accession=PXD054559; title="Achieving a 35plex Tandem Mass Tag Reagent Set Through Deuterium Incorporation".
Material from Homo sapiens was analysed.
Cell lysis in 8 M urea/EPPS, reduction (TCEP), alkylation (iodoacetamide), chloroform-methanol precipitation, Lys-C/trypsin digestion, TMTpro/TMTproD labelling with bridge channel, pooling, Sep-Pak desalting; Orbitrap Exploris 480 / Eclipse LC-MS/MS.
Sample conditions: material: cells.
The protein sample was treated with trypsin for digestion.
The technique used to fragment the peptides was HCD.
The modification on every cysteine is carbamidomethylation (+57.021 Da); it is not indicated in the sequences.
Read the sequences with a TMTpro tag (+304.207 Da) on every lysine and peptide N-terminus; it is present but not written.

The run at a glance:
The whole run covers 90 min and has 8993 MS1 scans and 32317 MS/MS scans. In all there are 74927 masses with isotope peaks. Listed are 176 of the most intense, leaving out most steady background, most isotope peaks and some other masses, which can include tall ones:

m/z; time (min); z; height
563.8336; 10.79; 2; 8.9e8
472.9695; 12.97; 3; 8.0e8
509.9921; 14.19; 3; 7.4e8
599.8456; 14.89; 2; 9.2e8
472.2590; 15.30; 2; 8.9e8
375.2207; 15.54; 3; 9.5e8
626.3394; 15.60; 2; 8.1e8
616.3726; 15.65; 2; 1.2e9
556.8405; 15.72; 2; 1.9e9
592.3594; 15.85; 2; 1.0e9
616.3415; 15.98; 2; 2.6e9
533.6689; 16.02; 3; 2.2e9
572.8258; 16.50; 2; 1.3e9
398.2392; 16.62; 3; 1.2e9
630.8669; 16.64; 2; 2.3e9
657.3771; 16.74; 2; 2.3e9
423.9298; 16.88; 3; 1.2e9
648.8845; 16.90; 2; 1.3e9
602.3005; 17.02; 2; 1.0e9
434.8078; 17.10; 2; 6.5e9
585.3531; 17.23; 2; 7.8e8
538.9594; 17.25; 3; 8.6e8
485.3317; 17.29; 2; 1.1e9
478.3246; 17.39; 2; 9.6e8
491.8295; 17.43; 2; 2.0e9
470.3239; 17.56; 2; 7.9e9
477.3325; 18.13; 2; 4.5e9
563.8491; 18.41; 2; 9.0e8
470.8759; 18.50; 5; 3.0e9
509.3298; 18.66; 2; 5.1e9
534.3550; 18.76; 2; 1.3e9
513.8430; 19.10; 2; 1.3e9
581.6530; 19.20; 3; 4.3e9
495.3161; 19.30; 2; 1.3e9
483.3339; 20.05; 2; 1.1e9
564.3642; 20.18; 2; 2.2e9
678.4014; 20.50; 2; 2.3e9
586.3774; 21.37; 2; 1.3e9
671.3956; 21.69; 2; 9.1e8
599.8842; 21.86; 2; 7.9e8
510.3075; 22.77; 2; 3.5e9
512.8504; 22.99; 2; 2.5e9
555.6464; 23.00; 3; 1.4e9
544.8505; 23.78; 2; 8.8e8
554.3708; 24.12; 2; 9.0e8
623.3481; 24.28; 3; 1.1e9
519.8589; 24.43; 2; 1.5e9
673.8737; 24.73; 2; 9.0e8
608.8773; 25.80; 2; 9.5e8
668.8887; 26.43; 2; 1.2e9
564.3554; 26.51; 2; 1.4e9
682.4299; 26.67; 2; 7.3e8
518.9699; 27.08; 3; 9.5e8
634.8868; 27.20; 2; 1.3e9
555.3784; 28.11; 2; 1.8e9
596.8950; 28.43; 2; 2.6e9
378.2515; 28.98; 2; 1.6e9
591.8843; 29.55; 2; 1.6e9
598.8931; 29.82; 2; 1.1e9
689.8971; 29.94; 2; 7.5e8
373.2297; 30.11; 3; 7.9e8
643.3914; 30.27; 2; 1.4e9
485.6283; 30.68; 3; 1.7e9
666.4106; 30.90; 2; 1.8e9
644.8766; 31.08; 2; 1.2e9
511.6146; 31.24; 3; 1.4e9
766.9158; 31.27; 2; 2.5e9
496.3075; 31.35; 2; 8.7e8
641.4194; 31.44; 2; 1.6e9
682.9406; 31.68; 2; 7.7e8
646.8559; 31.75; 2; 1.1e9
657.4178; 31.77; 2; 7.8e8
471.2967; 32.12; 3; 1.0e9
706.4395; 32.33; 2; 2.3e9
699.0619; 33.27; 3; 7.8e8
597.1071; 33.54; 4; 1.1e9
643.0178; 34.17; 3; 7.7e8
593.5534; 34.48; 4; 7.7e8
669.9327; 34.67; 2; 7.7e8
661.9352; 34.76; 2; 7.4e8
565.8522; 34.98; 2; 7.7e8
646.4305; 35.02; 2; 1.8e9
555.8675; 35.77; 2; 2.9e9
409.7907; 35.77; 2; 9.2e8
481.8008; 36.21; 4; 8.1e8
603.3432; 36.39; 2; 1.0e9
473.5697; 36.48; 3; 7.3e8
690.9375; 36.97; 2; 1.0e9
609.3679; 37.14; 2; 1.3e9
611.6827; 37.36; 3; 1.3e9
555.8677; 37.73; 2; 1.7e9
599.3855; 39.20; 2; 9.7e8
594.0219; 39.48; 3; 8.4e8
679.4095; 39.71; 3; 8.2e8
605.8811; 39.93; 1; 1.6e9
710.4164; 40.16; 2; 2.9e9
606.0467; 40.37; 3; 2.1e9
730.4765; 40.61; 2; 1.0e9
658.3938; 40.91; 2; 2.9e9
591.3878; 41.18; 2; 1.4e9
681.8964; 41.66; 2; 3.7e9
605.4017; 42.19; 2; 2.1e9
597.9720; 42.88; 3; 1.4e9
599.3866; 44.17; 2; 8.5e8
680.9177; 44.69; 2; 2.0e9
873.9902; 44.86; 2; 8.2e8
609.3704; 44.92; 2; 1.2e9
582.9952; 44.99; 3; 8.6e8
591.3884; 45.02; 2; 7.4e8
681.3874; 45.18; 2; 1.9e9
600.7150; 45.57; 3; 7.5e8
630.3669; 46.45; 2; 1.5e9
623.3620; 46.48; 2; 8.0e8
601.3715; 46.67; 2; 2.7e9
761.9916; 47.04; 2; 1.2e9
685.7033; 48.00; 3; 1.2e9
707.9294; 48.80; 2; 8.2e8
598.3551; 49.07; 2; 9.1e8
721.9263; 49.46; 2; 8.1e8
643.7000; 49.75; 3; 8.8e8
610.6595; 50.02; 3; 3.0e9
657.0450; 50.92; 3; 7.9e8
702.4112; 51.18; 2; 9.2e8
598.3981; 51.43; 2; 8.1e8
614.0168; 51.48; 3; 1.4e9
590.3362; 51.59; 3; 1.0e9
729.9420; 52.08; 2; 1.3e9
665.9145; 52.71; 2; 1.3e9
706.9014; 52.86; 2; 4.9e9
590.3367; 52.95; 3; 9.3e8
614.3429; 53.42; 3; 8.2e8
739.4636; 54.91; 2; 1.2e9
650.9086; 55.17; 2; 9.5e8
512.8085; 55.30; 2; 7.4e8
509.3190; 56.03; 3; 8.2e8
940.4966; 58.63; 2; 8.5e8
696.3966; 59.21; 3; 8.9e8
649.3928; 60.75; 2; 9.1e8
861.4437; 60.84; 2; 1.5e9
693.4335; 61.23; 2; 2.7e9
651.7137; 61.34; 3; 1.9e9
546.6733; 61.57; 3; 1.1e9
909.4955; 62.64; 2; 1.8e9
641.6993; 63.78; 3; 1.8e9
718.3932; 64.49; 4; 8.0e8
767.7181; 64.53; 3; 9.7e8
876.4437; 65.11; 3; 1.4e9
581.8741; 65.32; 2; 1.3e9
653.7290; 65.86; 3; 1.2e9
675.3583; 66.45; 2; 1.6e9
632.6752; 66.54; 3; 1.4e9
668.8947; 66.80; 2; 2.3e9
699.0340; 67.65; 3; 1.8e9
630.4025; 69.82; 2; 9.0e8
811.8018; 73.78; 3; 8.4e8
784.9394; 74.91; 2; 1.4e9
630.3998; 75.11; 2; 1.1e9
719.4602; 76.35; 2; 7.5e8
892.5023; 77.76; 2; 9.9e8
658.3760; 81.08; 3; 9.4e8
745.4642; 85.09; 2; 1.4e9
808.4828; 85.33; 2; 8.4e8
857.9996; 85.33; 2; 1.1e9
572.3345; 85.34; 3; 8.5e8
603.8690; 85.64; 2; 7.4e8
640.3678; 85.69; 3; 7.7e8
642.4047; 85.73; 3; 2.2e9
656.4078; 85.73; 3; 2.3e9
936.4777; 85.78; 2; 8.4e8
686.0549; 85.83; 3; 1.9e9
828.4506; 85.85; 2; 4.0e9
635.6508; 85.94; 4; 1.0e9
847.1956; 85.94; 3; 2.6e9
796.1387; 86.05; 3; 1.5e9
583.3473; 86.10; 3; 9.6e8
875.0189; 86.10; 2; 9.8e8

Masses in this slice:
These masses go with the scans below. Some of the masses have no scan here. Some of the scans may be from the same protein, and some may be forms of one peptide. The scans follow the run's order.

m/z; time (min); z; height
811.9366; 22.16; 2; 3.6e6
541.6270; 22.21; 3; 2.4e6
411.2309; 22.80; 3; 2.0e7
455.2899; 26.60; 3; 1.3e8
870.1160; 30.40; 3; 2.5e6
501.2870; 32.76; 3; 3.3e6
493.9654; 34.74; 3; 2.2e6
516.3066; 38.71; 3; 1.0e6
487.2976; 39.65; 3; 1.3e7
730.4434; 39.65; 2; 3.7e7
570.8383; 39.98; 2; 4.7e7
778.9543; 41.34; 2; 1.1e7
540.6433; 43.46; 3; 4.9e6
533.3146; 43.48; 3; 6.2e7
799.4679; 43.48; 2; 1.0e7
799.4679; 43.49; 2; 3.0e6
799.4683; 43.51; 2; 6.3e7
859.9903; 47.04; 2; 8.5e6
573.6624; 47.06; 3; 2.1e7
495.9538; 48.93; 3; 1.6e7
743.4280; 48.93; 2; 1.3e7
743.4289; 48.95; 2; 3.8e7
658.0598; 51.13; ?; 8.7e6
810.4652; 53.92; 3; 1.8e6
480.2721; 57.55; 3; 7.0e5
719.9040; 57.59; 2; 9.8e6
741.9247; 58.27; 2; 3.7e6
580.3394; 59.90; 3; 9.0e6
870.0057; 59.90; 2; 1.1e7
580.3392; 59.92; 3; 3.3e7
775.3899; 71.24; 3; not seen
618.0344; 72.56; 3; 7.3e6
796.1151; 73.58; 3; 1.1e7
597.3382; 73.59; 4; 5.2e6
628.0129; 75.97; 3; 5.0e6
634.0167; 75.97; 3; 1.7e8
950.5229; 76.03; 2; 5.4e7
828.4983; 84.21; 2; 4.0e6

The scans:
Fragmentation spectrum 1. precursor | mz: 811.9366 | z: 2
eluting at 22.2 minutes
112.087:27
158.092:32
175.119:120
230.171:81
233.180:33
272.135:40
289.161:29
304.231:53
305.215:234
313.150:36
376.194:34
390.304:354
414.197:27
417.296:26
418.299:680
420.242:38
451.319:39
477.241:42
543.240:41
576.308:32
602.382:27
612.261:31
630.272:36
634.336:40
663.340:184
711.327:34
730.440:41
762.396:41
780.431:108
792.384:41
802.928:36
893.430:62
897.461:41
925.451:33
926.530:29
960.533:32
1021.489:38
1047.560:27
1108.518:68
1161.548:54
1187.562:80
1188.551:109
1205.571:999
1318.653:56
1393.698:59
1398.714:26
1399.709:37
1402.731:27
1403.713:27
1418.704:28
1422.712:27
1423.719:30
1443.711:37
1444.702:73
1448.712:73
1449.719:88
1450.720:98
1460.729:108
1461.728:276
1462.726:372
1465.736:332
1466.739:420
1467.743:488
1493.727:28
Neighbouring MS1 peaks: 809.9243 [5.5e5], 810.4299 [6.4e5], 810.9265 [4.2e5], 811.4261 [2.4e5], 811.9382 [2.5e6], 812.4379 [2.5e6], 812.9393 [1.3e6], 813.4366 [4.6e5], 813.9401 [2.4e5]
Peak assignments:
* 175.119 = y_1
* 289.161 = y_2
* 376.194 = y_3
* 477.241 = y_4
* 576.308 = y_5
* 663.340 = y_6
* 792.384 = y_7
* 893.430 = y_8
* 1021.489 = y_9
* 1108.518 = y_10
* 1205.571 = y_11
* 418.299 = b_1
* 602.382 = b_3
* 730.440 = b_4
* 960.533 = b_6
* 1047.560 = b_7
* 158.092 = y_1-NH3
* 272.135 = y_2-NH3
* 1187.562 = y_11-H2O
* 1188.551 = y_11-NH3
* 390.304 = a_1
* 802.928 = precursor-H2O²⁺
* 313.150 = PSQ internal
* 414.197 = PSQT internal
* 543.240 = PSQTE internal
* 630.272 = PSQTES internal
* 112.087 = R-NH3 immonium
* 305.215 = tag ion
Candidate: LPSQTESVTSNR (0.99)
From: AP2-associated protein kinase 1 (AAK1, Q2M2I8)

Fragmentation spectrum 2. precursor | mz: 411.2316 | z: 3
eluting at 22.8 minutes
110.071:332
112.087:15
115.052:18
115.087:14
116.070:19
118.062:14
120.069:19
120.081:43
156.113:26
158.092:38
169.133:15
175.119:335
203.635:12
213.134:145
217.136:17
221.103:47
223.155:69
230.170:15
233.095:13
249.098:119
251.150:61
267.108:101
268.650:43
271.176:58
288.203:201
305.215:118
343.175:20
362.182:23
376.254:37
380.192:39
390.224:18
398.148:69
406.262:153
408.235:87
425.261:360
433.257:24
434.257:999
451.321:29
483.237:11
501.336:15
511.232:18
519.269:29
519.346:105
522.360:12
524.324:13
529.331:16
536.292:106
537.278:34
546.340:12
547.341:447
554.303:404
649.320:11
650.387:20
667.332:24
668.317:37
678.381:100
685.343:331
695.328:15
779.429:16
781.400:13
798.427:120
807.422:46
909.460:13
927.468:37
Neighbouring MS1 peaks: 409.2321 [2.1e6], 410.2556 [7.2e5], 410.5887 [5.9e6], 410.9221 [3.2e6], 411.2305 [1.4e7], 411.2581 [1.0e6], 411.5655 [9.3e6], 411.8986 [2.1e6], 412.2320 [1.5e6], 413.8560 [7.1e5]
Peak assignments:
* 175.119 = y_1
* 288.203 = y_2
* 425.261 = y_3
* 213.134 = y_3²⁺
* 554.303 = y_4
* 685.343 = y_5
* 343.175 = y_5²⁺
* 798.427 = y_6
* 434.257 = b_1
* 547.341 = b_2
* 678.381 = b_3
* 807.422 = b_4
* 158.092 = y_1-NH3
* 271.176 = y_2-NH3
* 408.235 = y_3-NH3
* 536.292 = y_4-H2O
* 537.278 = y_4-NH3
* 268.650 = y_4-H2O²⁺
* 667.332 = y_5-H2O
* 668.317 = y_5-NH3
* 781.400 = y_6-NH3
* 529.331 = b_2-H2O
* 406.262 = a_1
* 519.346 = a_2
* 650.387 = a_3
* 779.429 = a_4
* 223.155 = HI-CO internal
* 249.098 = EH-H2O internal
* 251.150 = HI internal
* 267.108 = EH internal
* 362.182 = EHI-H2O internal
* 380.192 = EHI internal
* 398.148 = MEH internal
* 511.232 = IMEH internal
* 110.071 = H immonium
* 112.087 = R-NH3 immonium
* 305.215 = tag ion
Candidate: EIMEHIR (0.99)
From: Small ribosomal subunit protein mS25 (MRPS25, P82663)

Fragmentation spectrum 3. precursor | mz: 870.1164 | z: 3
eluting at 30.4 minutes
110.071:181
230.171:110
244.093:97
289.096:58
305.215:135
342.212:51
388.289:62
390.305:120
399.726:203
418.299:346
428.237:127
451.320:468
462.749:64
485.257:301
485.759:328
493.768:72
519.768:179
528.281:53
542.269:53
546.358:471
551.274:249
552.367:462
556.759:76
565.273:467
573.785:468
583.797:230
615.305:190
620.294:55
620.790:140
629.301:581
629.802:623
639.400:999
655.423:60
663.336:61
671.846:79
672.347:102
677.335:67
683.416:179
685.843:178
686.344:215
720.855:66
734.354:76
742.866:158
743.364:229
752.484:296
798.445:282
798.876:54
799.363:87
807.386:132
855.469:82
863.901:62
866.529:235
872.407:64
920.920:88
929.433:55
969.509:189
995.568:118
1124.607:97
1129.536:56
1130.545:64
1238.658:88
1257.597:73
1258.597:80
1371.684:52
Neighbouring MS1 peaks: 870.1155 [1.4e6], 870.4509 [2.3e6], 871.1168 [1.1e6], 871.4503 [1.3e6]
Peak assignments:
* 451.320 = y_1
* 552.367 = y_2
* 639.400 = y_3
* 752.484 = y_4
* 866.529 = y_5
* 995.568 = y_6
* 1124.607 = y_7
* 1238.658 = y_8
* 418.299 = b_1
* 546.358 = b_2
* 683.416 = b_3
* 342.212 = b_3²⁺
* 798.445 = b_4
* 399.726 = b_4²⁺
* 855.469 = b_5
* 428.237 = b_5²⁺
* 969.509 = b_6
* 485.257 = b_6²⁺
* 1129.536 = b_7
* 565.273 = b_7²⁺
* 1257.597 = b_8
* 629.301 = b_8²⁺
* 685.843 = b_9²⁺
* 742.866 = b_10²⁺
* 807.386 = b_11²⁺
* 556.759 = b_7-NH3²⁺
* 620.294 = b_8-H2O²⁺
* 620.790 = b_8-NH3²⁺
* 677.335 = b_9-NH3²⁺
* 734.354 = b_10-NH3²⁺
* 798.876 = b_11-NH3²⁺
* 390.305 = a_1
* 655.423 = a_3
* 244.093 = NE internal
* 289.096 = CQ internal
* 110.071 = H immonium
* 305.215 = tag ion
* 485.759 = b_6²⁺ 13C
* 629.802 = b_8²⁺ 13C
* 686.344 = b_9²⁺ 13C
* 743.364 = b_10²⁺ 13C
* 1130.545 = b_7 13C
* 1258.597 = b_8 13C
Candidate: IQHN(+0.98)GNCQLNEENLSTK (0.99)
From: Isoform 2 of Splicing regulatory glutamine/lysine-rich protein 1 (SREK1, Q8WXA9-2) (or a close relative)

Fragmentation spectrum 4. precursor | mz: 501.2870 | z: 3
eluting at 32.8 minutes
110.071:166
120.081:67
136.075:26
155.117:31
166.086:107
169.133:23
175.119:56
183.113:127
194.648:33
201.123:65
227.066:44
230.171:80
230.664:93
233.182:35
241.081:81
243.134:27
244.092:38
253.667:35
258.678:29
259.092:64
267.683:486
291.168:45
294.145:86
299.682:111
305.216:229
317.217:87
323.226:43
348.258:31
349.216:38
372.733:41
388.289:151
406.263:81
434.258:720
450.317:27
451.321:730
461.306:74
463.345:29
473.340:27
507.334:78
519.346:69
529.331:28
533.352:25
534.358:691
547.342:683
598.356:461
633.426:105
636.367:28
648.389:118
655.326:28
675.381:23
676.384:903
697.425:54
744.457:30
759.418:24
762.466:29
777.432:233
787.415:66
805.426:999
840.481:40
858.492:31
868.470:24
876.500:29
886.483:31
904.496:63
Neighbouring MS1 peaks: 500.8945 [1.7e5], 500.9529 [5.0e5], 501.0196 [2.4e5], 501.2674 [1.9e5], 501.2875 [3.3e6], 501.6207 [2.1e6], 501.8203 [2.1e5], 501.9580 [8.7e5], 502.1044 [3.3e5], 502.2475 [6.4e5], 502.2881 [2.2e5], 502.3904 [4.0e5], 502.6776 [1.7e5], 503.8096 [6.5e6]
Peak assignments:
* 451.321 = y_1
* 598.356 = y_2
* 299.682 = y_2²⁺
* 697.425 = y_3
* 349.216 = y_3²⁺
* 434.258 = b_1
* 547.342 = b_2
* 676.384 = b_3
* 805.426 = b_4
* 904.496 = b_5
* 534.358 = y_2-CH4SO
* 267.683 = y_2-CH4SO²⁺
* 291.168 = y_2-NH3²⁺
* 633.426 = y_3-CH4SO
* 317.217 = y_3-CH4SO²⁺
* 762.466 = y_4-CH4SO
* 529.331 = b_2-H2O
* 787.415 = b_4-H2O
* 886.483 = b_5-H2O
* 406.263 = a_1
* 519.346 = a_2
* 648.389 = a_3
* 777.432 = a_4
* 876.500 = a_5
* 241.081 = EE-H2O internal
* 243.134 = LE internal
* 259.092 = EE internal
* 305.216 = tag ion
Candidate: ELEEVM(+15.99)K (0.99)
From: Isoform 2 of Splicing regulatory glutamine/lysine-rich protein 1 (SREK1, Q8WXA9-2) (or a close relative)

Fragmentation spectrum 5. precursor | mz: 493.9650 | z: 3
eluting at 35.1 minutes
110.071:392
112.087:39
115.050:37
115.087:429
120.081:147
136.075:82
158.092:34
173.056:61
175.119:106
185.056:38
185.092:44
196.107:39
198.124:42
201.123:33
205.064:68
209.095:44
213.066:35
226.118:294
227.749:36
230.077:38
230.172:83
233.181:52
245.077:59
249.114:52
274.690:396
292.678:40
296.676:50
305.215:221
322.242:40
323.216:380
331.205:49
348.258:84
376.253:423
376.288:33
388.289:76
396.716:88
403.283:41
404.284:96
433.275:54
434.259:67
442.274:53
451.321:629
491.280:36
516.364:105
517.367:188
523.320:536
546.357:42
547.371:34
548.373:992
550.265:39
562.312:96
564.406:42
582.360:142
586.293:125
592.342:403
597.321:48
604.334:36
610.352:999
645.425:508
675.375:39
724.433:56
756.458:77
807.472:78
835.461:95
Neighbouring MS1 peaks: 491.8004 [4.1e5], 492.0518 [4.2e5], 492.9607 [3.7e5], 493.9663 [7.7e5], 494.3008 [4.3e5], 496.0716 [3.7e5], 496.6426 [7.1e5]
Peak assignments:
* 451.321 = y_1
* 548.373 = y_2
* 274.690 = y_2²⁺
* 645.425 = y_3
* 323.216 = y_3²⁺
* 376.253 = b_1
* 523.320 = b_2
* 610.352 = b_3
* 835.461 = b_5
* 756.458 = y_4-NH3
* 592.342 = b_3-H2O
* 348.258 = a_1
* 582.360 = a_3
* 807.472 = a_5
* 185.092 = SP internal
* 198.124 = PQ-CO internal
* 226.118 = PQ internal
* 120.081 = F immonium
* 305.215 = tag ion
Candidate: AFSPQPPK (0.85)
From: Kinesin-like protein KIF13A (KIF13A, Q9H1H9)

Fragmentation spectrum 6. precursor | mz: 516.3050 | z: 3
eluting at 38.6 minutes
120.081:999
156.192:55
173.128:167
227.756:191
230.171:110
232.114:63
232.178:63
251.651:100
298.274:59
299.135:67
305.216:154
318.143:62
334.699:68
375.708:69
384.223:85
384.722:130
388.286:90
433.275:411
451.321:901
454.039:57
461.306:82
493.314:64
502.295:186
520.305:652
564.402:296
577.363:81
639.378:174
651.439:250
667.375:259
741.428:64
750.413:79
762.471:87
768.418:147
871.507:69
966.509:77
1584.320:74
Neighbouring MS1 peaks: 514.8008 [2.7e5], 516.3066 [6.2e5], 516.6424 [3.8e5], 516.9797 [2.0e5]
Peak assignments:
* 451.321 = y_1
* 564.402 = y_2
* 651.439 = y_3
* 433.275 = b_1
* 520.305 = b_2
* 667.375 = b_3
* 768.418 = b_4
* 762.471 = y_4-NH3
* 502.295 = b_2-H2O
* 750.413 = b_4-H2O
* 639.378 = a_3
* 120.081 = F immonium
* 305.216 = tag ion
Candidate: QSFTQSLK (0.90)
From: Kinesin-like protein KIF13A (KIF13A, Q9H1H9)

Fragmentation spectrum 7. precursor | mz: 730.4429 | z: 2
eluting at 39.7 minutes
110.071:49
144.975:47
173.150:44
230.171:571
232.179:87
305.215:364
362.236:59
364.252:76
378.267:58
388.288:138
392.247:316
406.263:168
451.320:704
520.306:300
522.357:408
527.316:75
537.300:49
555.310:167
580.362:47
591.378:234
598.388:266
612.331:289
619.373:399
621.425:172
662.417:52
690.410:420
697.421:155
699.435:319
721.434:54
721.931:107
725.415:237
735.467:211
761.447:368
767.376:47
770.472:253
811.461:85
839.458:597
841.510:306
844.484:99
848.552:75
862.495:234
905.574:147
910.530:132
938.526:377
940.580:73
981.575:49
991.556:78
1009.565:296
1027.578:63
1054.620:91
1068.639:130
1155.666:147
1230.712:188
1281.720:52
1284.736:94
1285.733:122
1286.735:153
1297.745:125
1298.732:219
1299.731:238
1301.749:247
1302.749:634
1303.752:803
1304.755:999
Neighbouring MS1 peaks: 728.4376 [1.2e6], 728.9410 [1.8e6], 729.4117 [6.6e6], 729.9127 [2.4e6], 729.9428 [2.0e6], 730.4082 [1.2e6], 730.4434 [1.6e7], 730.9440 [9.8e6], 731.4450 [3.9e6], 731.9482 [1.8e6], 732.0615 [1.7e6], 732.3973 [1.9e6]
Peak assignments:
* 451.320 = y_1
* 522.357 = y_2
* 621.425 = y_3
* 735.467 = y_4
* 848.552 = y_5
* 905.574 = y_6
* 1068.639 = y_7
* 392.247 = b_1
* 555.310 = b_2
* 612.331 = b_3
* 725.415 = b_4
* 839.458 = b_5
* 938.526 = b_6
* 1009.565 = b_7
* 537.300 = b_2-H2O
* 991.556 = b_7-H2O
* 364.252 = a_1
* 527.316 = a_2
* 697.421 = a_4
* 811.461 = a_5
* 910.530 = a_6
* 981.575 = a_7
* 721.434 = precursor-H2O²⁺
* 721.931 = precursor-NH3²⁺
* 305.215 = tag ion
Candidate: SYGLNVAK (0.99)
From: DNA mismatch repair protein Msh3 (MSH3, P20585)

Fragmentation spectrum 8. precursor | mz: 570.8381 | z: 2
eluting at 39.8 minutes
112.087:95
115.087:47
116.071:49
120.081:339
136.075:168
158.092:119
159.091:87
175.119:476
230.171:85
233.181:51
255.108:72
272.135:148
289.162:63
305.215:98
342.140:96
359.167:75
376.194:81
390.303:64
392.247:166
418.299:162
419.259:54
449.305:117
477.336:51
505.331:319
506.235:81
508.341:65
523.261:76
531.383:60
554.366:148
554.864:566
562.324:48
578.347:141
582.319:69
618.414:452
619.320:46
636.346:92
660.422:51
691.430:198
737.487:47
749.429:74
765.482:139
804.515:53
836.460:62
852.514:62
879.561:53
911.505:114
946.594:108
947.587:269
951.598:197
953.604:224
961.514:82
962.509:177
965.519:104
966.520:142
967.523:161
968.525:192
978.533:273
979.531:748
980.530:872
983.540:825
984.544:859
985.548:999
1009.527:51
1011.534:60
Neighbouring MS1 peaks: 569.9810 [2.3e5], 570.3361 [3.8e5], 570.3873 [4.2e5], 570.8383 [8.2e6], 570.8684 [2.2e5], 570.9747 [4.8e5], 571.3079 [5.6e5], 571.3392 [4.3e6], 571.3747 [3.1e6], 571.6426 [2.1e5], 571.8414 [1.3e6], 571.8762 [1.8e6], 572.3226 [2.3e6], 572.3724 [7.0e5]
Peak assignments:
* 175.119 = y_1
* 289.162 = y_2
* 376.194 = y_3
* 523.261 = y_4
* 636.346 = y_5
* 749.429 = y_6
* 392.247 = b_1
* 505.331 = b_2
* 618.414 = b_3
* 765.482 = b_4
* 852.514 = b_5
* 158.092 = y_1-NH3
* 272.135 = y_2-NH3
* 359.167 = y_3-NH3
* 506.235 = y_4-NH3
* 619.320 = y_5-NH3
* 477.336 = a_2
* 737.487 = a_4
* 562.324 = precursor-NH3²⁺
* 112.087 = R-NH3 immonium
* 120.081 = F immonium
* 305.215 = tag ion
Candidate: SILFSNR (0.99)
From: Tetratricopeptide repeat protein 1 (TTC1, Q99614)

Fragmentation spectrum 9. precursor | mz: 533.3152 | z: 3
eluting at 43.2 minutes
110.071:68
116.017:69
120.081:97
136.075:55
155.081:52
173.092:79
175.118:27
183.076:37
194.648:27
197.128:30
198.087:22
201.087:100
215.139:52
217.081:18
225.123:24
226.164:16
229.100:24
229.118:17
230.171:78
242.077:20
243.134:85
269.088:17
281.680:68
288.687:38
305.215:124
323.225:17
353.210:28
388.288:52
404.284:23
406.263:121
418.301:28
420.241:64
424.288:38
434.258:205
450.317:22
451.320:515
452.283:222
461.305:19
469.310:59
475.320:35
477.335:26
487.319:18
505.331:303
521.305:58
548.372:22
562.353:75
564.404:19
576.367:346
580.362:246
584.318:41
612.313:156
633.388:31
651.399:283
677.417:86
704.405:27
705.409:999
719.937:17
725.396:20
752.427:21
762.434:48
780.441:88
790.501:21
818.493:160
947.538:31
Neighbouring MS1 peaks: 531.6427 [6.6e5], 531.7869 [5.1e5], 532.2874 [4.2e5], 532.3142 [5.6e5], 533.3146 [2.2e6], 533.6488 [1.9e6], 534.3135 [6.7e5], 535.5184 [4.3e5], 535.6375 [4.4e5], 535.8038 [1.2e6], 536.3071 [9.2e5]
Peak assignments:
* 451.320 = y_1
* 226.164 = y_1²⁺
* 580.362 = y_2
* 651.399 = y_3
* 780.441 = y_4
* 406.263 = b_1
* 505.331 = b_2
* 576.367 = b_3
* 705.409 = b_4
* 818.493 = b_5
* 947.538 = b_6
* 562.353 = y_2-H2O
* 281.680 = y_2-H2O²⁺
* 633.388 = y_3-H2O
* 762.434 = y_4-H2O
* 487.319 = b_2-H2O
* 477.335 = a_2
* 548.372 = a_3
* 677.417 = a_4
* 790.501 = a_5
* 173.092 = AE-CO internal
* 183.076 = AE-H2O internal
* 201.087 = AE internal
* 215.139 = EL-CO internal
* 225.123 = EL-H2O internal
* 243.134 = EL internal
* 305.215 = tag ion
Candidate: TVAELEAEK (0.99)
From: NAD(P) transhydrogenase, mitochondrial (NNT, Q13423)

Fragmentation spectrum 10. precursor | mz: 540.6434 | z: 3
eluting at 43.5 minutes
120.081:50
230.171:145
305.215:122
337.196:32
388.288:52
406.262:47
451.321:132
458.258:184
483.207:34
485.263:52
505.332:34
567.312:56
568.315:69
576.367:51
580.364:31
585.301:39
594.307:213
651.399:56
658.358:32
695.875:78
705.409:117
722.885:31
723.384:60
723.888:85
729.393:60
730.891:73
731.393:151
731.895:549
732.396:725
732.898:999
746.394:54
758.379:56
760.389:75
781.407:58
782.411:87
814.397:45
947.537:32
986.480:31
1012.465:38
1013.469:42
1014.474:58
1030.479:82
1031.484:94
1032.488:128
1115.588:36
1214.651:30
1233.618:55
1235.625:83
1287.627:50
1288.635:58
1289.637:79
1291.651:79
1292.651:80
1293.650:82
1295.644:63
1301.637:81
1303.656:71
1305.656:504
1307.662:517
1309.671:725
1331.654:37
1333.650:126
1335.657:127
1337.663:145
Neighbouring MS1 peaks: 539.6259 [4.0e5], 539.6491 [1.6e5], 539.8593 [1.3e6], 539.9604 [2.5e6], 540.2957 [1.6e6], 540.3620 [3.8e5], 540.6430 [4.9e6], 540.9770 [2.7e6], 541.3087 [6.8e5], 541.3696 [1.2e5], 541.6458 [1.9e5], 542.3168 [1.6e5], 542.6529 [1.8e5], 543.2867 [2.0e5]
Peak assignments:
* 451.321 = y_1
* 580.364 = y_2
* 651.399 = y_3
* 458.258 = y_5²⁺
* 1115.588 = y_7
* 1214.651 = y_8
* 406.262 = b_1
* 505.332 = b_2
* 576.367 = b_3
* 705.409 = b_4
* 305.215 = tag ion
Candidate: TVAELEAEK with a sodium ion in place of a proton (+21.982 Da) (unlocalised) (0.40)
From: NAD(P) transhydrogenase, mitochondrial (NNT, Q13423), if the peptide is right

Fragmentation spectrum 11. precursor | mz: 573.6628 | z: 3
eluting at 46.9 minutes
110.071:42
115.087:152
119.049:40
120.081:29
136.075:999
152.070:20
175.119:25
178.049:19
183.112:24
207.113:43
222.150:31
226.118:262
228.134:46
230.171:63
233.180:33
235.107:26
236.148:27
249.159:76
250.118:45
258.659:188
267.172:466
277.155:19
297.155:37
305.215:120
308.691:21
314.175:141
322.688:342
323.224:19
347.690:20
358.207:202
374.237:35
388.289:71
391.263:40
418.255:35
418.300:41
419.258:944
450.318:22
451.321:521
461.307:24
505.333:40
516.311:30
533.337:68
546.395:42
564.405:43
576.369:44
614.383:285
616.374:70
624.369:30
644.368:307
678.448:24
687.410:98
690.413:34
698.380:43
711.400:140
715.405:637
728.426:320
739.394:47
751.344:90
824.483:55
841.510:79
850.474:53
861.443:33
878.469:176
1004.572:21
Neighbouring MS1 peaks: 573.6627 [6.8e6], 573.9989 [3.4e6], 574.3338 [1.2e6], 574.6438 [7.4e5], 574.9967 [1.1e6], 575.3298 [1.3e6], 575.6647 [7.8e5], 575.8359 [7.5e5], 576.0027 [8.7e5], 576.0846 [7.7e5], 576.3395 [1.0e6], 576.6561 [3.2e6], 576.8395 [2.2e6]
Peak assignments:
* 451.321 = y_1
* 614.383 = y_2
* 728.426 = y_3
* 841.510 = y_4
* 1004.572 = y_5
* 419.258 = b_1
* 516.311 = b_2
* 644.368 = b_3
* 715.405 = b_4
* 878.469 = b_5
* 711.400 = y_3-NH3
* 824.483 = y_4-NH3
* 698.380 = b_4-NH3
* 861.443 = b_5-NH3
* 391.263 = a_1
* 616.374 = a_3
* 687.410 = a_4
* 850.474 = a_5
* 207.113 = AY-CO internal
* 226.118 = PQ internal
* 228.134 = LN internal
* 235.107 = AY internal
* 249.159 = YL-CO internal
* 277.155 = YL internal
* 297.155 = PQA internal
* 136.075 = Y immonium
* 305.215 = tag ion
Candidate: NPQAYLNYK (0.99)
From: General transcription factor 3C polypeptide 1 (GTF3C1, Q12789)

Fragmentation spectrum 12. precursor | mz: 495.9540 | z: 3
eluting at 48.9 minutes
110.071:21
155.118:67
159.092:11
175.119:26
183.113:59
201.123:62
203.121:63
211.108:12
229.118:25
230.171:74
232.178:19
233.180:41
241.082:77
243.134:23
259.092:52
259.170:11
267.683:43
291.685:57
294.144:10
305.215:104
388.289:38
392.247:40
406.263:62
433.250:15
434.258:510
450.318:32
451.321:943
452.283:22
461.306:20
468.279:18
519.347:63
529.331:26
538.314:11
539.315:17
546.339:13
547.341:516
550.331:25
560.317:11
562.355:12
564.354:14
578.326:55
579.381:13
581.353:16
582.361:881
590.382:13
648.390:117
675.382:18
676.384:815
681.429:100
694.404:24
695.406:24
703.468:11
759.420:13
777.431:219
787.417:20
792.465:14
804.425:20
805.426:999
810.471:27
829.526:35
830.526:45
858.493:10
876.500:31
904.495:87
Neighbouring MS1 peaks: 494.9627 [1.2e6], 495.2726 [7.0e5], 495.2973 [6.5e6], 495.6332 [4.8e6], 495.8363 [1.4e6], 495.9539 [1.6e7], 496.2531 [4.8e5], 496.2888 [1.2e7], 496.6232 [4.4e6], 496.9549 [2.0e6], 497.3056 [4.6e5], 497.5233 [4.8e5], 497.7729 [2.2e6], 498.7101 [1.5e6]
Against scan 4, the neutral mass is about 16.00 Da lighter. Recurring here: that scan's b_1, b_2, b_3, b_4, b_5 and y_1. Moved by the same mass, divided by the ion's charge: that scan's y_2 to 582.361, y_2²⁺ to 291.685, y_3 to 681.429.
Peak assignments:
* 451.321 = y_1
* 582.361 = y_2
* 291.685 = y_2²⁺
* 681.429 = y_3
* 810.471 = y_4
* 434.258 = b_1
* 547.341 = b_2
* 676.384 = b_3
* 805.426 = b_4
* 904.495 = b_5
* 564.354 = y_2-H2O
* 792.465 = y_4-H2O
* 529.331 = b_2-H2O
* 787.417 = b_4-H2O
* 406.263 = a_1
* 519.347 = a_2
* 648.390 = a_3
* 777.431 = a_4
* 876.500 = a_5
* 201.123 = EV-CO internal
* 211.108 = EV-H2O internal
* 229.118 = EV internal
* 241.082 = EE-H2O internal
* 243.134 = LE internal
* 259.092 = EE internal
* 305.215 = tag ion
Candidate: ELEEVMK (0.99)
From: Isoform 2 of Splicing regulatory glutamine/lysine-rich protein 1 (SREK1, Q8WXA9-2) (or a close relative)

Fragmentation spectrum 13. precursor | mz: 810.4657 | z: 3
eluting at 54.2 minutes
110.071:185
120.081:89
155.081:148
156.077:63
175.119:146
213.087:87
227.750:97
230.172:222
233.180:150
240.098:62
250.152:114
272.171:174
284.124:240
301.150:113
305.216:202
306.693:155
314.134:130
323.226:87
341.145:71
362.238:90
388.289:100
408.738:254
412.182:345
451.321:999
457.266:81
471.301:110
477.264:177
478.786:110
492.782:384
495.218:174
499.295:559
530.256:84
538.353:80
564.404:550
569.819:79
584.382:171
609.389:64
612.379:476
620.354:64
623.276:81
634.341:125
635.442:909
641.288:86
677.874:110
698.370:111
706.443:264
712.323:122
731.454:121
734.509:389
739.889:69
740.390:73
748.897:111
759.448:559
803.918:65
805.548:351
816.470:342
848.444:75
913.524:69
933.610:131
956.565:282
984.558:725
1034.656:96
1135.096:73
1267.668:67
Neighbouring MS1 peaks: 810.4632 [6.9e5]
Peak assignments:
* 451.321 = y_1
* 564.404 = y_2
* 635.442 = y_3
* 734.509 = y_4
* 805.548 = y_5
* 933.610 = y_6
* 1034.656 = y_7
* 362.238 = b_1
* 499.295 = b_2
* 250.152 = b_2²⁺
* 612.379 = b_3
* 306.693 = b_3²⁺
* 759.448 = b_4
* 816.470 = b_5
* 408.738 = b_5²⁺
* 913.524 = b_6
* 457.266 = b_6²⁺
* 984.558 = b_7
* 492.782 = b_7²⁺
* 569.819 = b_9²⁺
* 1267.668 = b_10
* 634.341 = b_10²⁺
* 698.370 = b_11²⁺
* 748.897 = b_12²⁺
* 848.444 = b_14²⁺
* 739.889 = b_12-H2O²⁺
* 740.390 = b_12-NH3²⁺
* 803.918 = b_13-H2O²⁺
* 471.301 = a_2
* 584.382 = a_3
* 731.454 = a_4
* 956.565 = a_7
* 155.081 = GP internal
* 284.124 = PGE internal
* 301.150 = TQA internal
* 412.182 = PGEQ internal
* 641.288 = PGEQTQ internal
* 110.071 = H immonium
* 120.081 = F immonium
* 305.216 = tag ion
Candidate: GHLFGPAPGEQTQAVAIK (0.99)
From: Tyrosine-protein kinase transmembrane receptor ROR2 (ROR2, Q01974)

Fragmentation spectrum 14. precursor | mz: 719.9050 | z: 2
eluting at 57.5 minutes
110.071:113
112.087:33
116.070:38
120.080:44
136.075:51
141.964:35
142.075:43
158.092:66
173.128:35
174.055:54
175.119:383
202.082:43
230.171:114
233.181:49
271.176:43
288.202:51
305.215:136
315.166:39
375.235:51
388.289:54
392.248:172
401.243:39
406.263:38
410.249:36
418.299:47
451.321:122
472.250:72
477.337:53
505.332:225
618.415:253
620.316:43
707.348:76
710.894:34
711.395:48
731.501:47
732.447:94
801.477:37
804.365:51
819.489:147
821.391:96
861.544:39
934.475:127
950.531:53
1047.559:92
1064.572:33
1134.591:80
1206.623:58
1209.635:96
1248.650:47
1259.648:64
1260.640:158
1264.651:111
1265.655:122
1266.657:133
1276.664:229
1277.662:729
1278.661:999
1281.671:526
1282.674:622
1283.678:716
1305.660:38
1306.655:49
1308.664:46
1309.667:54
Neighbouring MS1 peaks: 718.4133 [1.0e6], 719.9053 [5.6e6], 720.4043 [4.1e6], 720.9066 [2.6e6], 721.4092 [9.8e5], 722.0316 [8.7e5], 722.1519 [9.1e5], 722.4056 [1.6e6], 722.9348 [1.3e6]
Peak assignments:
* 175.119 = y_1
* 288.202 = y_2
* 375.235 = y_3
* 620.316 = y_5
* 707.348 = y_6
* 821.391 = y_7
* 934.475 = y_8
* 1047.559 = y_9
* 392.248 = b_1
* 505.332 = b_2
* 618.415 = b_3
* 819.489 = b_5
* 950.531 = b_6
* 1064.572 = b_7
* 158.092 = y_1-NH3
* 271.176 = y_2-NH3
* 472.250 = y_4-NH3
* 804.365 = y_7-NH3
* 801.477 = b_5-H2O
* 477.337 = a_2
* 710.894 = precursor-H2O²⁺
* 711.395 = precursor-NH3²⁺
* 315.166 = LNS internal
* 112.087 = R-NH3 immonium
* 305.215 = tag ion
Candidate: SILNSMNSLR (0.99)
From: Kelch-like protein 12 (KLHL12, Q53G59)

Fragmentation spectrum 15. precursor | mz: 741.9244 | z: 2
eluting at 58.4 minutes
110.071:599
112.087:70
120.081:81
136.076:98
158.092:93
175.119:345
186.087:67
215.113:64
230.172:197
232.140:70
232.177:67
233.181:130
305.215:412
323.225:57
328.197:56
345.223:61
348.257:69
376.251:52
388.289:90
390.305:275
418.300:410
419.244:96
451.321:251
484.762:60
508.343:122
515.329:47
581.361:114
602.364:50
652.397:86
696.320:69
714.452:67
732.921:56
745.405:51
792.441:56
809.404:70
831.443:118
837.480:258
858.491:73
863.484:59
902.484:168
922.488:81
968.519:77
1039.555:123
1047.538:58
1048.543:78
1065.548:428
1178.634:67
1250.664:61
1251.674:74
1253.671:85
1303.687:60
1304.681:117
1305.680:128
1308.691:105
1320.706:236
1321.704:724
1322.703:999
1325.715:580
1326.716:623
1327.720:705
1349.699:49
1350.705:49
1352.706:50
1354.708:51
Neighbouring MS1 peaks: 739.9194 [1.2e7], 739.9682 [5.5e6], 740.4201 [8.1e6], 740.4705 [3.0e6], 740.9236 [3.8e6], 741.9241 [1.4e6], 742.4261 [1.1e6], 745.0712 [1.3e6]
Peak assignments:
* 175.119 = y_1
* 232.140 = y_2
* 345.223 = y_3
* 515.329 = y_5
* 831.443 = y_8
* 902.484 = y_9
* 1065.548 = y_10
* 418.300 = b_1
* 581.361 = b_2
* 652.397 = b_3
* 837.480 = b_5
* 968.519 = b_6
* 1039.555 = b_7
* 158.092 = y_1-NH3
* 215.113 = y_2-NH3
* 328.197 = y_3-NH3
* 390.305 = a_1
* 732.921 = precursor-H2O²⁺
* 112.087 = R-NH3 immonium
* 136.076 = Y immonium
* 305.215 = tag ion
Candidate: IYAGQMAVLGR (0.99)
From: NADPH-dependent 3-demethoxyubiquinone 3-hydroxylase, mitochondrial (COQ7, Q99807)

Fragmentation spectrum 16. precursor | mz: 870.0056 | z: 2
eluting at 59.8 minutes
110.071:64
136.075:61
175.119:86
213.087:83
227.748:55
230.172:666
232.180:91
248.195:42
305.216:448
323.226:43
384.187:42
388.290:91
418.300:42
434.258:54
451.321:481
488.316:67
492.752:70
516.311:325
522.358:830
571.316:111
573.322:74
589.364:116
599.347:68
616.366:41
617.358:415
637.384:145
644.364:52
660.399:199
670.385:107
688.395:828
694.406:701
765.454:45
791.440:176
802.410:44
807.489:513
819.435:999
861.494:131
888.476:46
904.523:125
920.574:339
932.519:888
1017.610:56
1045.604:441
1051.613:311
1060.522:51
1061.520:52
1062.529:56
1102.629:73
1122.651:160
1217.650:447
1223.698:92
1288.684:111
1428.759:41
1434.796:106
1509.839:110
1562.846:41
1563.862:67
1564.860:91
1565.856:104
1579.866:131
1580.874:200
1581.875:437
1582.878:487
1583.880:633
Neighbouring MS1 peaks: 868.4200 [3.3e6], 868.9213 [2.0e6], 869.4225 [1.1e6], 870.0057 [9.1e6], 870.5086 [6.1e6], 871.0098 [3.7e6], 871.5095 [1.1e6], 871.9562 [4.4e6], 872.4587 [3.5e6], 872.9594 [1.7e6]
Peak assignments:
* 451.321 = y_1
* 522.358 = y_2
* 637.384 = y_3
* 694.406 = y_4
* 807.489 = y_5
* 920.574 = y_6
* 1051.613 = y_7
* 1122.651 = y_8
* 1223.698 = y_9
* 516.311 = b_2
* 617.358 = b_3
* 688.395 = b_4
* 819.435 = b_5
* 932.519 = b_6
* 1045.604 = b_7
* 1102.629 = b_8
* 1217.650 = b_9
* 1288.684 = b_10
* 599.347 = b_3-H2O
* 670.385 = b_4-H2O
* 802.410 = b_5-NH3
* 488.316 = a_2
* 589.364 = a_3
* 660.399 = a_4
* 791.440 = a_5
* 904.523 = a_6
* 1017.610 = a_7
* 861.494 = precursor-NH3²⁺
* 305.216 = tag ion
Candidate: PNTAMLLGDAK (0.99)
From: NAD(P) transhydrogenase, mitochondrial (NNT, Q13423)

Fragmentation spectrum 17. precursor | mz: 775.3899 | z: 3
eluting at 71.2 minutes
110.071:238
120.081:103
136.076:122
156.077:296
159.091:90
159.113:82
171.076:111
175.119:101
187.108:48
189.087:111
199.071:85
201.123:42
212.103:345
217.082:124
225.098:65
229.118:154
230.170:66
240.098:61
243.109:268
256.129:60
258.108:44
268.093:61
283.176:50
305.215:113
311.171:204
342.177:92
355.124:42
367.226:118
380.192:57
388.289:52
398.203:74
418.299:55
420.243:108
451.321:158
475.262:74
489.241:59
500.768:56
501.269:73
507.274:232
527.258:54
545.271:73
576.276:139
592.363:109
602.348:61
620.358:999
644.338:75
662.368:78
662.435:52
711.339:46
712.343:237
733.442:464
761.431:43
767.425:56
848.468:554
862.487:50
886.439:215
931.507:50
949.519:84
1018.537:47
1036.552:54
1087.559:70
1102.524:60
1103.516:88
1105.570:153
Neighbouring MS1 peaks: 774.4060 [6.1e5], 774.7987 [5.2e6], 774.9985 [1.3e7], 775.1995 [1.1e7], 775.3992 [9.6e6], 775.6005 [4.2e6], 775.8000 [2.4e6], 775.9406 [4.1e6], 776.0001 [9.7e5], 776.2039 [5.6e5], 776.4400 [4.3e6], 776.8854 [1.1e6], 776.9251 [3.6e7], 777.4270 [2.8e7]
Peak assignments:
* 156.077 = y_1
* 243.109 = y_2
* 342.177 = y_3
* 489.241 = y_4
* 576.276 = y_5
* 886.439 = y_8
* 1102.524 = y_10
* 420.243 = b_1
* 507.274 = b_2
* 620.358 = b_3
* 733.442 = b_4
* 848.468 = b_5
* 949.519 = b_6
* 1036.552 = b_7
* 225.098 = y_2-H2O
* 602.348 = b_3-H2O
* 931.507 = b_6-H2O
* 1018.537 = b_7-H2O
* 1105.570 = b_8-H2O
* 592.363 = a_3
* 159.113 = SV-CO internal
* 171.076 = TS-H2O internal
* 187.108 = SV internal
* 189.087 = TS internal
* 199.071 = DT-H2O internal
* 201.123 = SL internal
* 212.103 = PN internal
* 217.082 = DT internal
* 229.118 = LD internal
* 311.171 = PNV internal
* 398.203 = PNVS internal
* 545.271 = PNVSF internal
* 644.338 = PNVSFV internal
* 110.071 = H immonium
* 120.081 = F immonium
* 305.215 = tag ion
Candidate: DSLLDTSSVSEPNVSFVSH (0.99)
From: General transcription factor 3C polypeptide 1 (GTF3C1, Q12789)

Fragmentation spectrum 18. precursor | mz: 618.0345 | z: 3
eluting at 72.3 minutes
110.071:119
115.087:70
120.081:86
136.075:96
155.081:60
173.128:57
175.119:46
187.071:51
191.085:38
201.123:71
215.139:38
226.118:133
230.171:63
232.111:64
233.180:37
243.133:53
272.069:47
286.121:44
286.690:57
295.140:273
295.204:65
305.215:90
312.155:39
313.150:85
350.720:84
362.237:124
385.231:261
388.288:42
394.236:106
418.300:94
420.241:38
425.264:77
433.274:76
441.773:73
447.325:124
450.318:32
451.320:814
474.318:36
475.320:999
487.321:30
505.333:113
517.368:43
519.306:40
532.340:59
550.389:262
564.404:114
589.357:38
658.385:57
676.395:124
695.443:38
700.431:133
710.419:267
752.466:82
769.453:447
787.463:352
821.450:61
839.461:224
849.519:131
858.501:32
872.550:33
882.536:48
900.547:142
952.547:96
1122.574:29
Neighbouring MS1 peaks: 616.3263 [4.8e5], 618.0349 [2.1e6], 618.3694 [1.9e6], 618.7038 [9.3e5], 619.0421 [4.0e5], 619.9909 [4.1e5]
Peak assignments:
* 451.320 = y_1
* 550.389 = y_2
* 710.419 = y_3
* 839.461 = y_4
* 952.547 = y_5
* 362.237 = b_1
* 475.320 = b_2
* 700.431 = b_4
* 787.463 = b_5
* 900.547 = b_6
* 821.450 = y_4-H2O
* 769.453 = b_5-H2O
* 882.536 = b_6-H2O
* 447.325 = a_2
* 872.550 = a_6
* 173.128 = SI-CO internal
* 201.123 = SI internal
* 215.139 = IE-CO internal
* 226.118 = PQ internal
* 243.133 = IE internal
* 295.140 = PQS-H2O internal
* 313.150 = PQS internal
* 305.215 = tag ion
Candidate: GIPQSIIECVK (0.99)
From: Poly(rC)-binding protein 2 (PCBP2, Q15366)

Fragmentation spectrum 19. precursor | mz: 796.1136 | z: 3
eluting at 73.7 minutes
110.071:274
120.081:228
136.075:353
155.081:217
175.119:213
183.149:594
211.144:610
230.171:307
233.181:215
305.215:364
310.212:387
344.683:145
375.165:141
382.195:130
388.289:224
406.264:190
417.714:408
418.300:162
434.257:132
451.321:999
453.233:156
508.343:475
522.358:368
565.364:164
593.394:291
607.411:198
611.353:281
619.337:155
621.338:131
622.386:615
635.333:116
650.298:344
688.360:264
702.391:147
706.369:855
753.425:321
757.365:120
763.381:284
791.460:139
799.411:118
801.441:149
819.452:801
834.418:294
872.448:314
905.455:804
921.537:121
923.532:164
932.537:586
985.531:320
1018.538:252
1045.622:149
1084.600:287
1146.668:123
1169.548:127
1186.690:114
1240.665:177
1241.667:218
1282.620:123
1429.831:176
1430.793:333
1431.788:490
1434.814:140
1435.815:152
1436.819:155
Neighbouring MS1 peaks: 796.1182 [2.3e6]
Peak assignments:
* 451.321 = y_1
* 522.358 = y_2
* 593.394 = y_3
* 753.425 = y_4
* 923.532 = y_6
* 1240.665 = y_9
* 434.257 = b_1
* 619.337 = b_3
* 706.369 = b_4
* 819.452 = b_5
* 932.537 = b_6
* 1045.622 = b_7
* 1146.668 = b_8
* 688.360 = b_4-H2O
* 801.441 = b_5-H2O
* 406.264 = a_1
* 791.460 = a_5
* 375.165 = PGYG internal
* 136.075 = Y immonium
* 305.215 = tag ion
* 1241.667 = y_9 13C
Candidate: EANSIIITPGYGLCAAK (0.99)
From: NAD(P) transhydrogenase, mitochondrial (NNT, Q13423)

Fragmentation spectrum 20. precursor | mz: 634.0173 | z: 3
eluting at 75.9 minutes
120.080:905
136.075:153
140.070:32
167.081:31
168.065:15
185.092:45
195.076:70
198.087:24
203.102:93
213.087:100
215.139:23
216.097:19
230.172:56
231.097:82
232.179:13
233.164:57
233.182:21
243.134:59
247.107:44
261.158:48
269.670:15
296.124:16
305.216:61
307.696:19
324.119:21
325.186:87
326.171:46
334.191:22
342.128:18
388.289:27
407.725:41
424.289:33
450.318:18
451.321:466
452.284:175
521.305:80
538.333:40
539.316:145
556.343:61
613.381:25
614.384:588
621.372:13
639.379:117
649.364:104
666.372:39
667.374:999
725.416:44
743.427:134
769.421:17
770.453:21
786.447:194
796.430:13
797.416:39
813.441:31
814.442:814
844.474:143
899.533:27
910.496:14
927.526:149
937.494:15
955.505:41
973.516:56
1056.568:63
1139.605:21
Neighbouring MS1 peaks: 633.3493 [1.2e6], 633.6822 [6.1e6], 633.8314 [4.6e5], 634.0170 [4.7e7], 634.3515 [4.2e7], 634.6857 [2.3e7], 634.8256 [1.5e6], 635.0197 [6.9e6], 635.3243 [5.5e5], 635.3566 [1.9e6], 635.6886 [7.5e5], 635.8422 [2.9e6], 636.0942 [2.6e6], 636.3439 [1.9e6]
Peak assignments:
* 451.321 = y_1
* 614.384 = y_2
* 307.696 = y_2²⁺
* 743.427 = y_3
* 844.474 = y_4
* 973.516 = y_5
* 452.284 = b_1
* 539.316 = b_2
* 667.374 = b_3
* 814.442 = b_4
* 927.526 = b_5
* 1056.568 = b_6
* 725.416 = y_3-H2O
* 955.505 = y_5-H2O
* 521.305 = b_2-H2O
* 649.364 = b_3-H2O
* 796.430 = b_4-H2O
* 797.416 = b_4-NH3
* 910.496 = b_5-NH3
* 1139.605 = b_7-H2O
* 424.289 = a_1
* 639.379 = a_3
* 786.447 = a_4
* 899.533 = a_5
* 198.087 = SQ-H2O internal
* 203.102 = ET-CO internal
* 213.087 = ET-H2O internal
* 215.139 = LE-CO internal
* 216.097 = SQ internal
* 231.097 = ET internal
* 233.164 = FL-CO internal
* 243.134 = LE internal
* 261.158 = FL internal
* 120.080 = F immonium
* 136.075 = Y immonium
* 305.216 = tag ion
Candidate: FSQFLETEYK (0.99)
From: Glycogen phosphorylase, liver form (PYGL, P06737)

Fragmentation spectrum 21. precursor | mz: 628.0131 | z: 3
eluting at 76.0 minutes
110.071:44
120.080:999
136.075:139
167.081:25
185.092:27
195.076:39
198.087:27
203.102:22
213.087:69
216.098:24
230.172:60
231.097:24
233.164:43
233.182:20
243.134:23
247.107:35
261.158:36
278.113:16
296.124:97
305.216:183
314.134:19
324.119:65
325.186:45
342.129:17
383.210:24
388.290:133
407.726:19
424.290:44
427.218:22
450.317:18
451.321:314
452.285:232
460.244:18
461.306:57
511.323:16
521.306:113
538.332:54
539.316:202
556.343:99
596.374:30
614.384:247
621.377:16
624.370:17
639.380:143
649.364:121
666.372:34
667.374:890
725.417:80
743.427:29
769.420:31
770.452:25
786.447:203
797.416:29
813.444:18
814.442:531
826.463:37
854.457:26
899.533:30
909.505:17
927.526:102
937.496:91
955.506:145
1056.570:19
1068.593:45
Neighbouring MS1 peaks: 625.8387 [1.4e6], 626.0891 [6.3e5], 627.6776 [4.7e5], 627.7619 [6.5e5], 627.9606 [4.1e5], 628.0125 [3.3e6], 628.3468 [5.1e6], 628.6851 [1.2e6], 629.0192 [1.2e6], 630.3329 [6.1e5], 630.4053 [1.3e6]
Compared with scan 20, the neutral mass is about 18.01 Da lighter. Recurring here: that scan's b_2, b_3, b_4, b_5, b_6, y_1, y_2 and y_3. Moved by the same mass: that scan's y_4 to 826.463, y_5 to 955.506.
Peak assignments:
* 451.321 = y_1
* 614.384 = y_2
* 743.427 = y_3
* 826.463 = y_4
* 955.506 = y_5
* 1068.593 = y_6
* 452.285 = b_1
* 539.316 = b_2
* 667.374 = b_3
* 814.442 = b_4
* 927.526 = b_5
* 1056.570 = b_6
* 596.374 = y_2-H2O
* 725.417 = y_3-H2O
* 937.496 = y_5-H2O
* 521.306 = b_2-H2O
* 649.364 = b_3-H2O
* 797.416 = b_4-NH3
* 424.290 = a_1
* 511.323 = a_2
* 639.380 = a_3
* 786.447 = a_4
* 899.533 = a_5
* 185.092 = ET(-18.01)-CO internal
* 195.076 = ET(-18.01)-H2O internal
* 198.087 = SQ-H2O internal
* 213.087 = ET(-18.01) internal
* 216.098 = SQ internal
* 233.164 = FL-CO internal
* 243.134 = LE internal
* 261.158 = FL internal
* 324.119 = ET(-18.01)E-H2O internal
* 342.129 = ET(-18.01)E internal
* 120.080 = F immonium
* 136.075 = Y immonium
* 305.216 = tag ion
Candidate: FSQFLET(-18.01)EYK (0.85); alternatively FSQFLETE(-18.01)YK (0.05)
From: Glycogen phosphorylase, liver form (PYGL, P06737)

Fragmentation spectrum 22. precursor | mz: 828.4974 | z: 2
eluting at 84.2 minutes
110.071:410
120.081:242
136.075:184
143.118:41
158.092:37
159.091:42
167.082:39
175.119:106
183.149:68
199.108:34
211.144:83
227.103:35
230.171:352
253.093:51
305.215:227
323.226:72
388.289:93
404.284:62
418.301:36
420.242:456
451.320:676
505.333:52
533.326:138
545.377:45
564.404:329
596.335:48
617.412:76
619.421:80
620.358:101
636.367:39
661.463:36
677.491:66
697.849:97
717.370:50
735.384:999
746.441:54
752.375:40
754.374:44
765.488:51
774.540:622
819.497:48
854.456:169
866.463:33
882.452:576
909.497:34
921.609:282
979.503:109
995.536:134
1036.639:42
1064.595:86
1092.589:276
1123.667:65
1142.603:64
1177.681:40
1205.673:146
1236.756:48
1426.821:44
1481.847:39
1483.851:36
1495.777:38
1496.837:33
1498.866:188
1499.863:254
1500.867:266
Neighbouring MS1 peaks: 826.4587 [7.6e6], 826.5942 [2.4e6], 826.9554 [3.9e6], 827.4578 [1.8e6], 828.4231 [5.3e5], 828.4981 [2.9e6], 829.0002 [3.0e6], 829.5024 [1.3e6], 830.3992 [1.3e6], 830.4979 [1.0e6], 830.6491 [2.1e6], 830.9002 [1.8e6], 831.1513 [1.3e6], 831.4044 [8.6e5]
Peak assignments:
* 451.320 = y_1
* 564.404 = y_2
* 677.491 = y_3
* 774.540 = y_4
* 921.609 = y_5
* 1036.639 = y_6
* 1123.667 = y_7
* 1236.756 = y_8
* 420.242 = b_1
* 533.326 = b_2
* 620.358 = b_3
* 735.384 = b_4
* 882.452 = b_5
* 979.503 = b_6
* 1092.589 = b_7
* 1205.673 = b_8
* 717.370 = b_4-H2O
* 505.333 = a_2
* 854.456 = a_5
* 1064.595 = a_7
* 1177.681 = a_8
* 819.497 = precursor-H2O²⁺
* 183.149 = PL-CO internal
* 211.144 = PL internal
* 120.081 = F immonium
* 305.215 = tag ion
Candidate: DLSDFPLIK (0.99)
From: DNA mismatch repair protein Msh3 (MSH3, P20585)

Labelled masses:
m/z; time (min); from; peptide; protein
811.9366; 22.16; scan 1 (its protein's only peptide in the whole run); LPSQTESVTSNR; AAK1 (rests on one peptide)
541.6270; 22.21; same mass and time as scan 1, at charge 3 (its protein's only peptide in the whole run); LPSQTESVTSNR; AAK1 (rests on one peptide)
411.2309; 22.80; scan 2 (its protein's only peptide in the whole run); EIMEHIR; MRPS25 (rests on one peptide)
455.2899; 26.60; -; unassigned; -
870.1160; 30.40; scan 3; IQHN(+0.98)GNCQLNEENLSTK; SREK1 (or a close relative)
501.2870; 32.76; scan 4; ELEEVM(+15.99)K; SREK1 (or a close relative)
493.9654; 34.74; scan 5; AFSPQPPK; KIF13A
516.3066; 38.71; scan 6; QSFTQSLK; KIF13A
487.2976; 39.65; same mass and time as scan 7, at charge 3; SYGLNVAK; MSH3
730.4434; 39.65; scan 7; SYGLNVAK; MSH3
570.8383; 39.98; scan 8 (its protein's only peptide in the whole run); SILFSNR; TTC1 (rests on one peptide)
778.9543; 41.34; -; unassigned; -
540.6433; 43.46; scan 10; TVAELEAEK with a sodium ion in place of a proton (+21.982 Da) (unlocalised) (only a guess); NNT, if the peptide is right
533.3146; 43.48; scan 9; TVAELEAEK; NNT
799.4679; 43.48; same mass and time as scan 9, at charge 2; TVAELEAEK; NNT
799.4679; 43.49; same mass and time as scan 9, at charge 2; TVAELEAEK; NNT
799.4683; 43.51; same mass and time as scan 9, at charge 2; TVAELEAEK; NNT
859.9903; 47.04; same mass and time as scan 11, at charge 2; NPQAYLNYK; GTF3C1
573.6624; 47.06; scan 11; NPQAYLNYK; GTF3C1
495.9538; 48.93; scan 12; ELEEVMK; SREK1 (or a close relative)
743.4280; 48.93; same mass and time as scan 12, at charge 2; ELEEVMK; SREK1 (or a close relative)
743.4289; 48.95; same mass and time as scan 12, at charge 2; ELEEVMK; SREK1 (or a close relative)
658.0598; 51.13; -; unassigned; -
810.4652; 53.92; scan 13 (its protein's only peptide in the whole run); GHLFGPAPGEQTQAVAIK; ROR2 (rests on one peptide)
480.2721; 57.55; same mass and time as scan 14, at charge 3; SILNSMNSLR; KLHL12
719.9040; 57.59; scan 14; SILNSMNSLR; KLHL12
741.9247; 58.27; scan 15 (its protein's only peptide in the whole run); IYAGQMAVLGR; COQ7 (rests on one peptide)
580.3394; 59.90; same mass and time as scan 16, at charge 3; PNTAMLLGDAK; NNT
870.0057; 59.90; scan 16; PNTAMLLGDAK; NNT
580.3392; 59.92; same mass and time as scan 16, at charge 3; PNTAMLLGDAK; NNT
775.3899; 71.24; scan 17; DSLLDTSSVSEPNVSFVSH; GTF3C1
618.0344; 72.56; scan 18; GIPQSIIECVK; PCBP2
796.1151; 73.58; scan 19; EANSIIITPGYGLCAAK; NNT
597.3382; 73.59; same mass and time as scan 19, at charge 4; EANSIIITPGYGLCAAK; NNT
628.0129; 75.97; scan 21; FSQFLET(-18.01)EYK (site uncertain); PYGL
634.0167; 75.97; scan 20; FSQFLETEYK; PYGL
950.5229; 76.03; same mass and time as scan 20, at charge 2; FSQFLETEYK; PYGL
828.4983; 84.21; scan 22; DLSDFPLIK; MSH3

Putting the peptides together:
- Scans 3, 4 and 12: 2 peptides of Isoform 2 of Splicing regulatory glutamine/lysine-rich protein 1 (SREK1, Q8WXA9-2). These scans cover residues 274-280 and 604-620 of its 624 residues. Each could also come from a close relative.
- Scans 5 and 6: 2 peptides of Kinesin-like protein KIF13A (KIF13A, Q9H1H9). These scans cover residues 1282-1289 and 1458-1465 of its 1805 residues.
- Scans 7 and 22: 2 peptides of DNA mismatch repair protein Msh3 (MSH3, P20585). These scans cover residues 705-713 and 1067-1074 of its 1137 residues.
- Scans 9, 16 and 19: 3 peptides of NAD(P) transhydrogenase, mitochondrial (NNT, Q13423). These scans cover residues 454-462, 923-939 and 1060-1070 of its 1086 residues. Scan 10 may belong here too.
- Scans 11 and 17: 2 peptides of General transcription factor 3C polypeptide 1 (GTF3C1, Q12789). These scans cover residues 551-569 and 1326-1334 of its 2109 residues.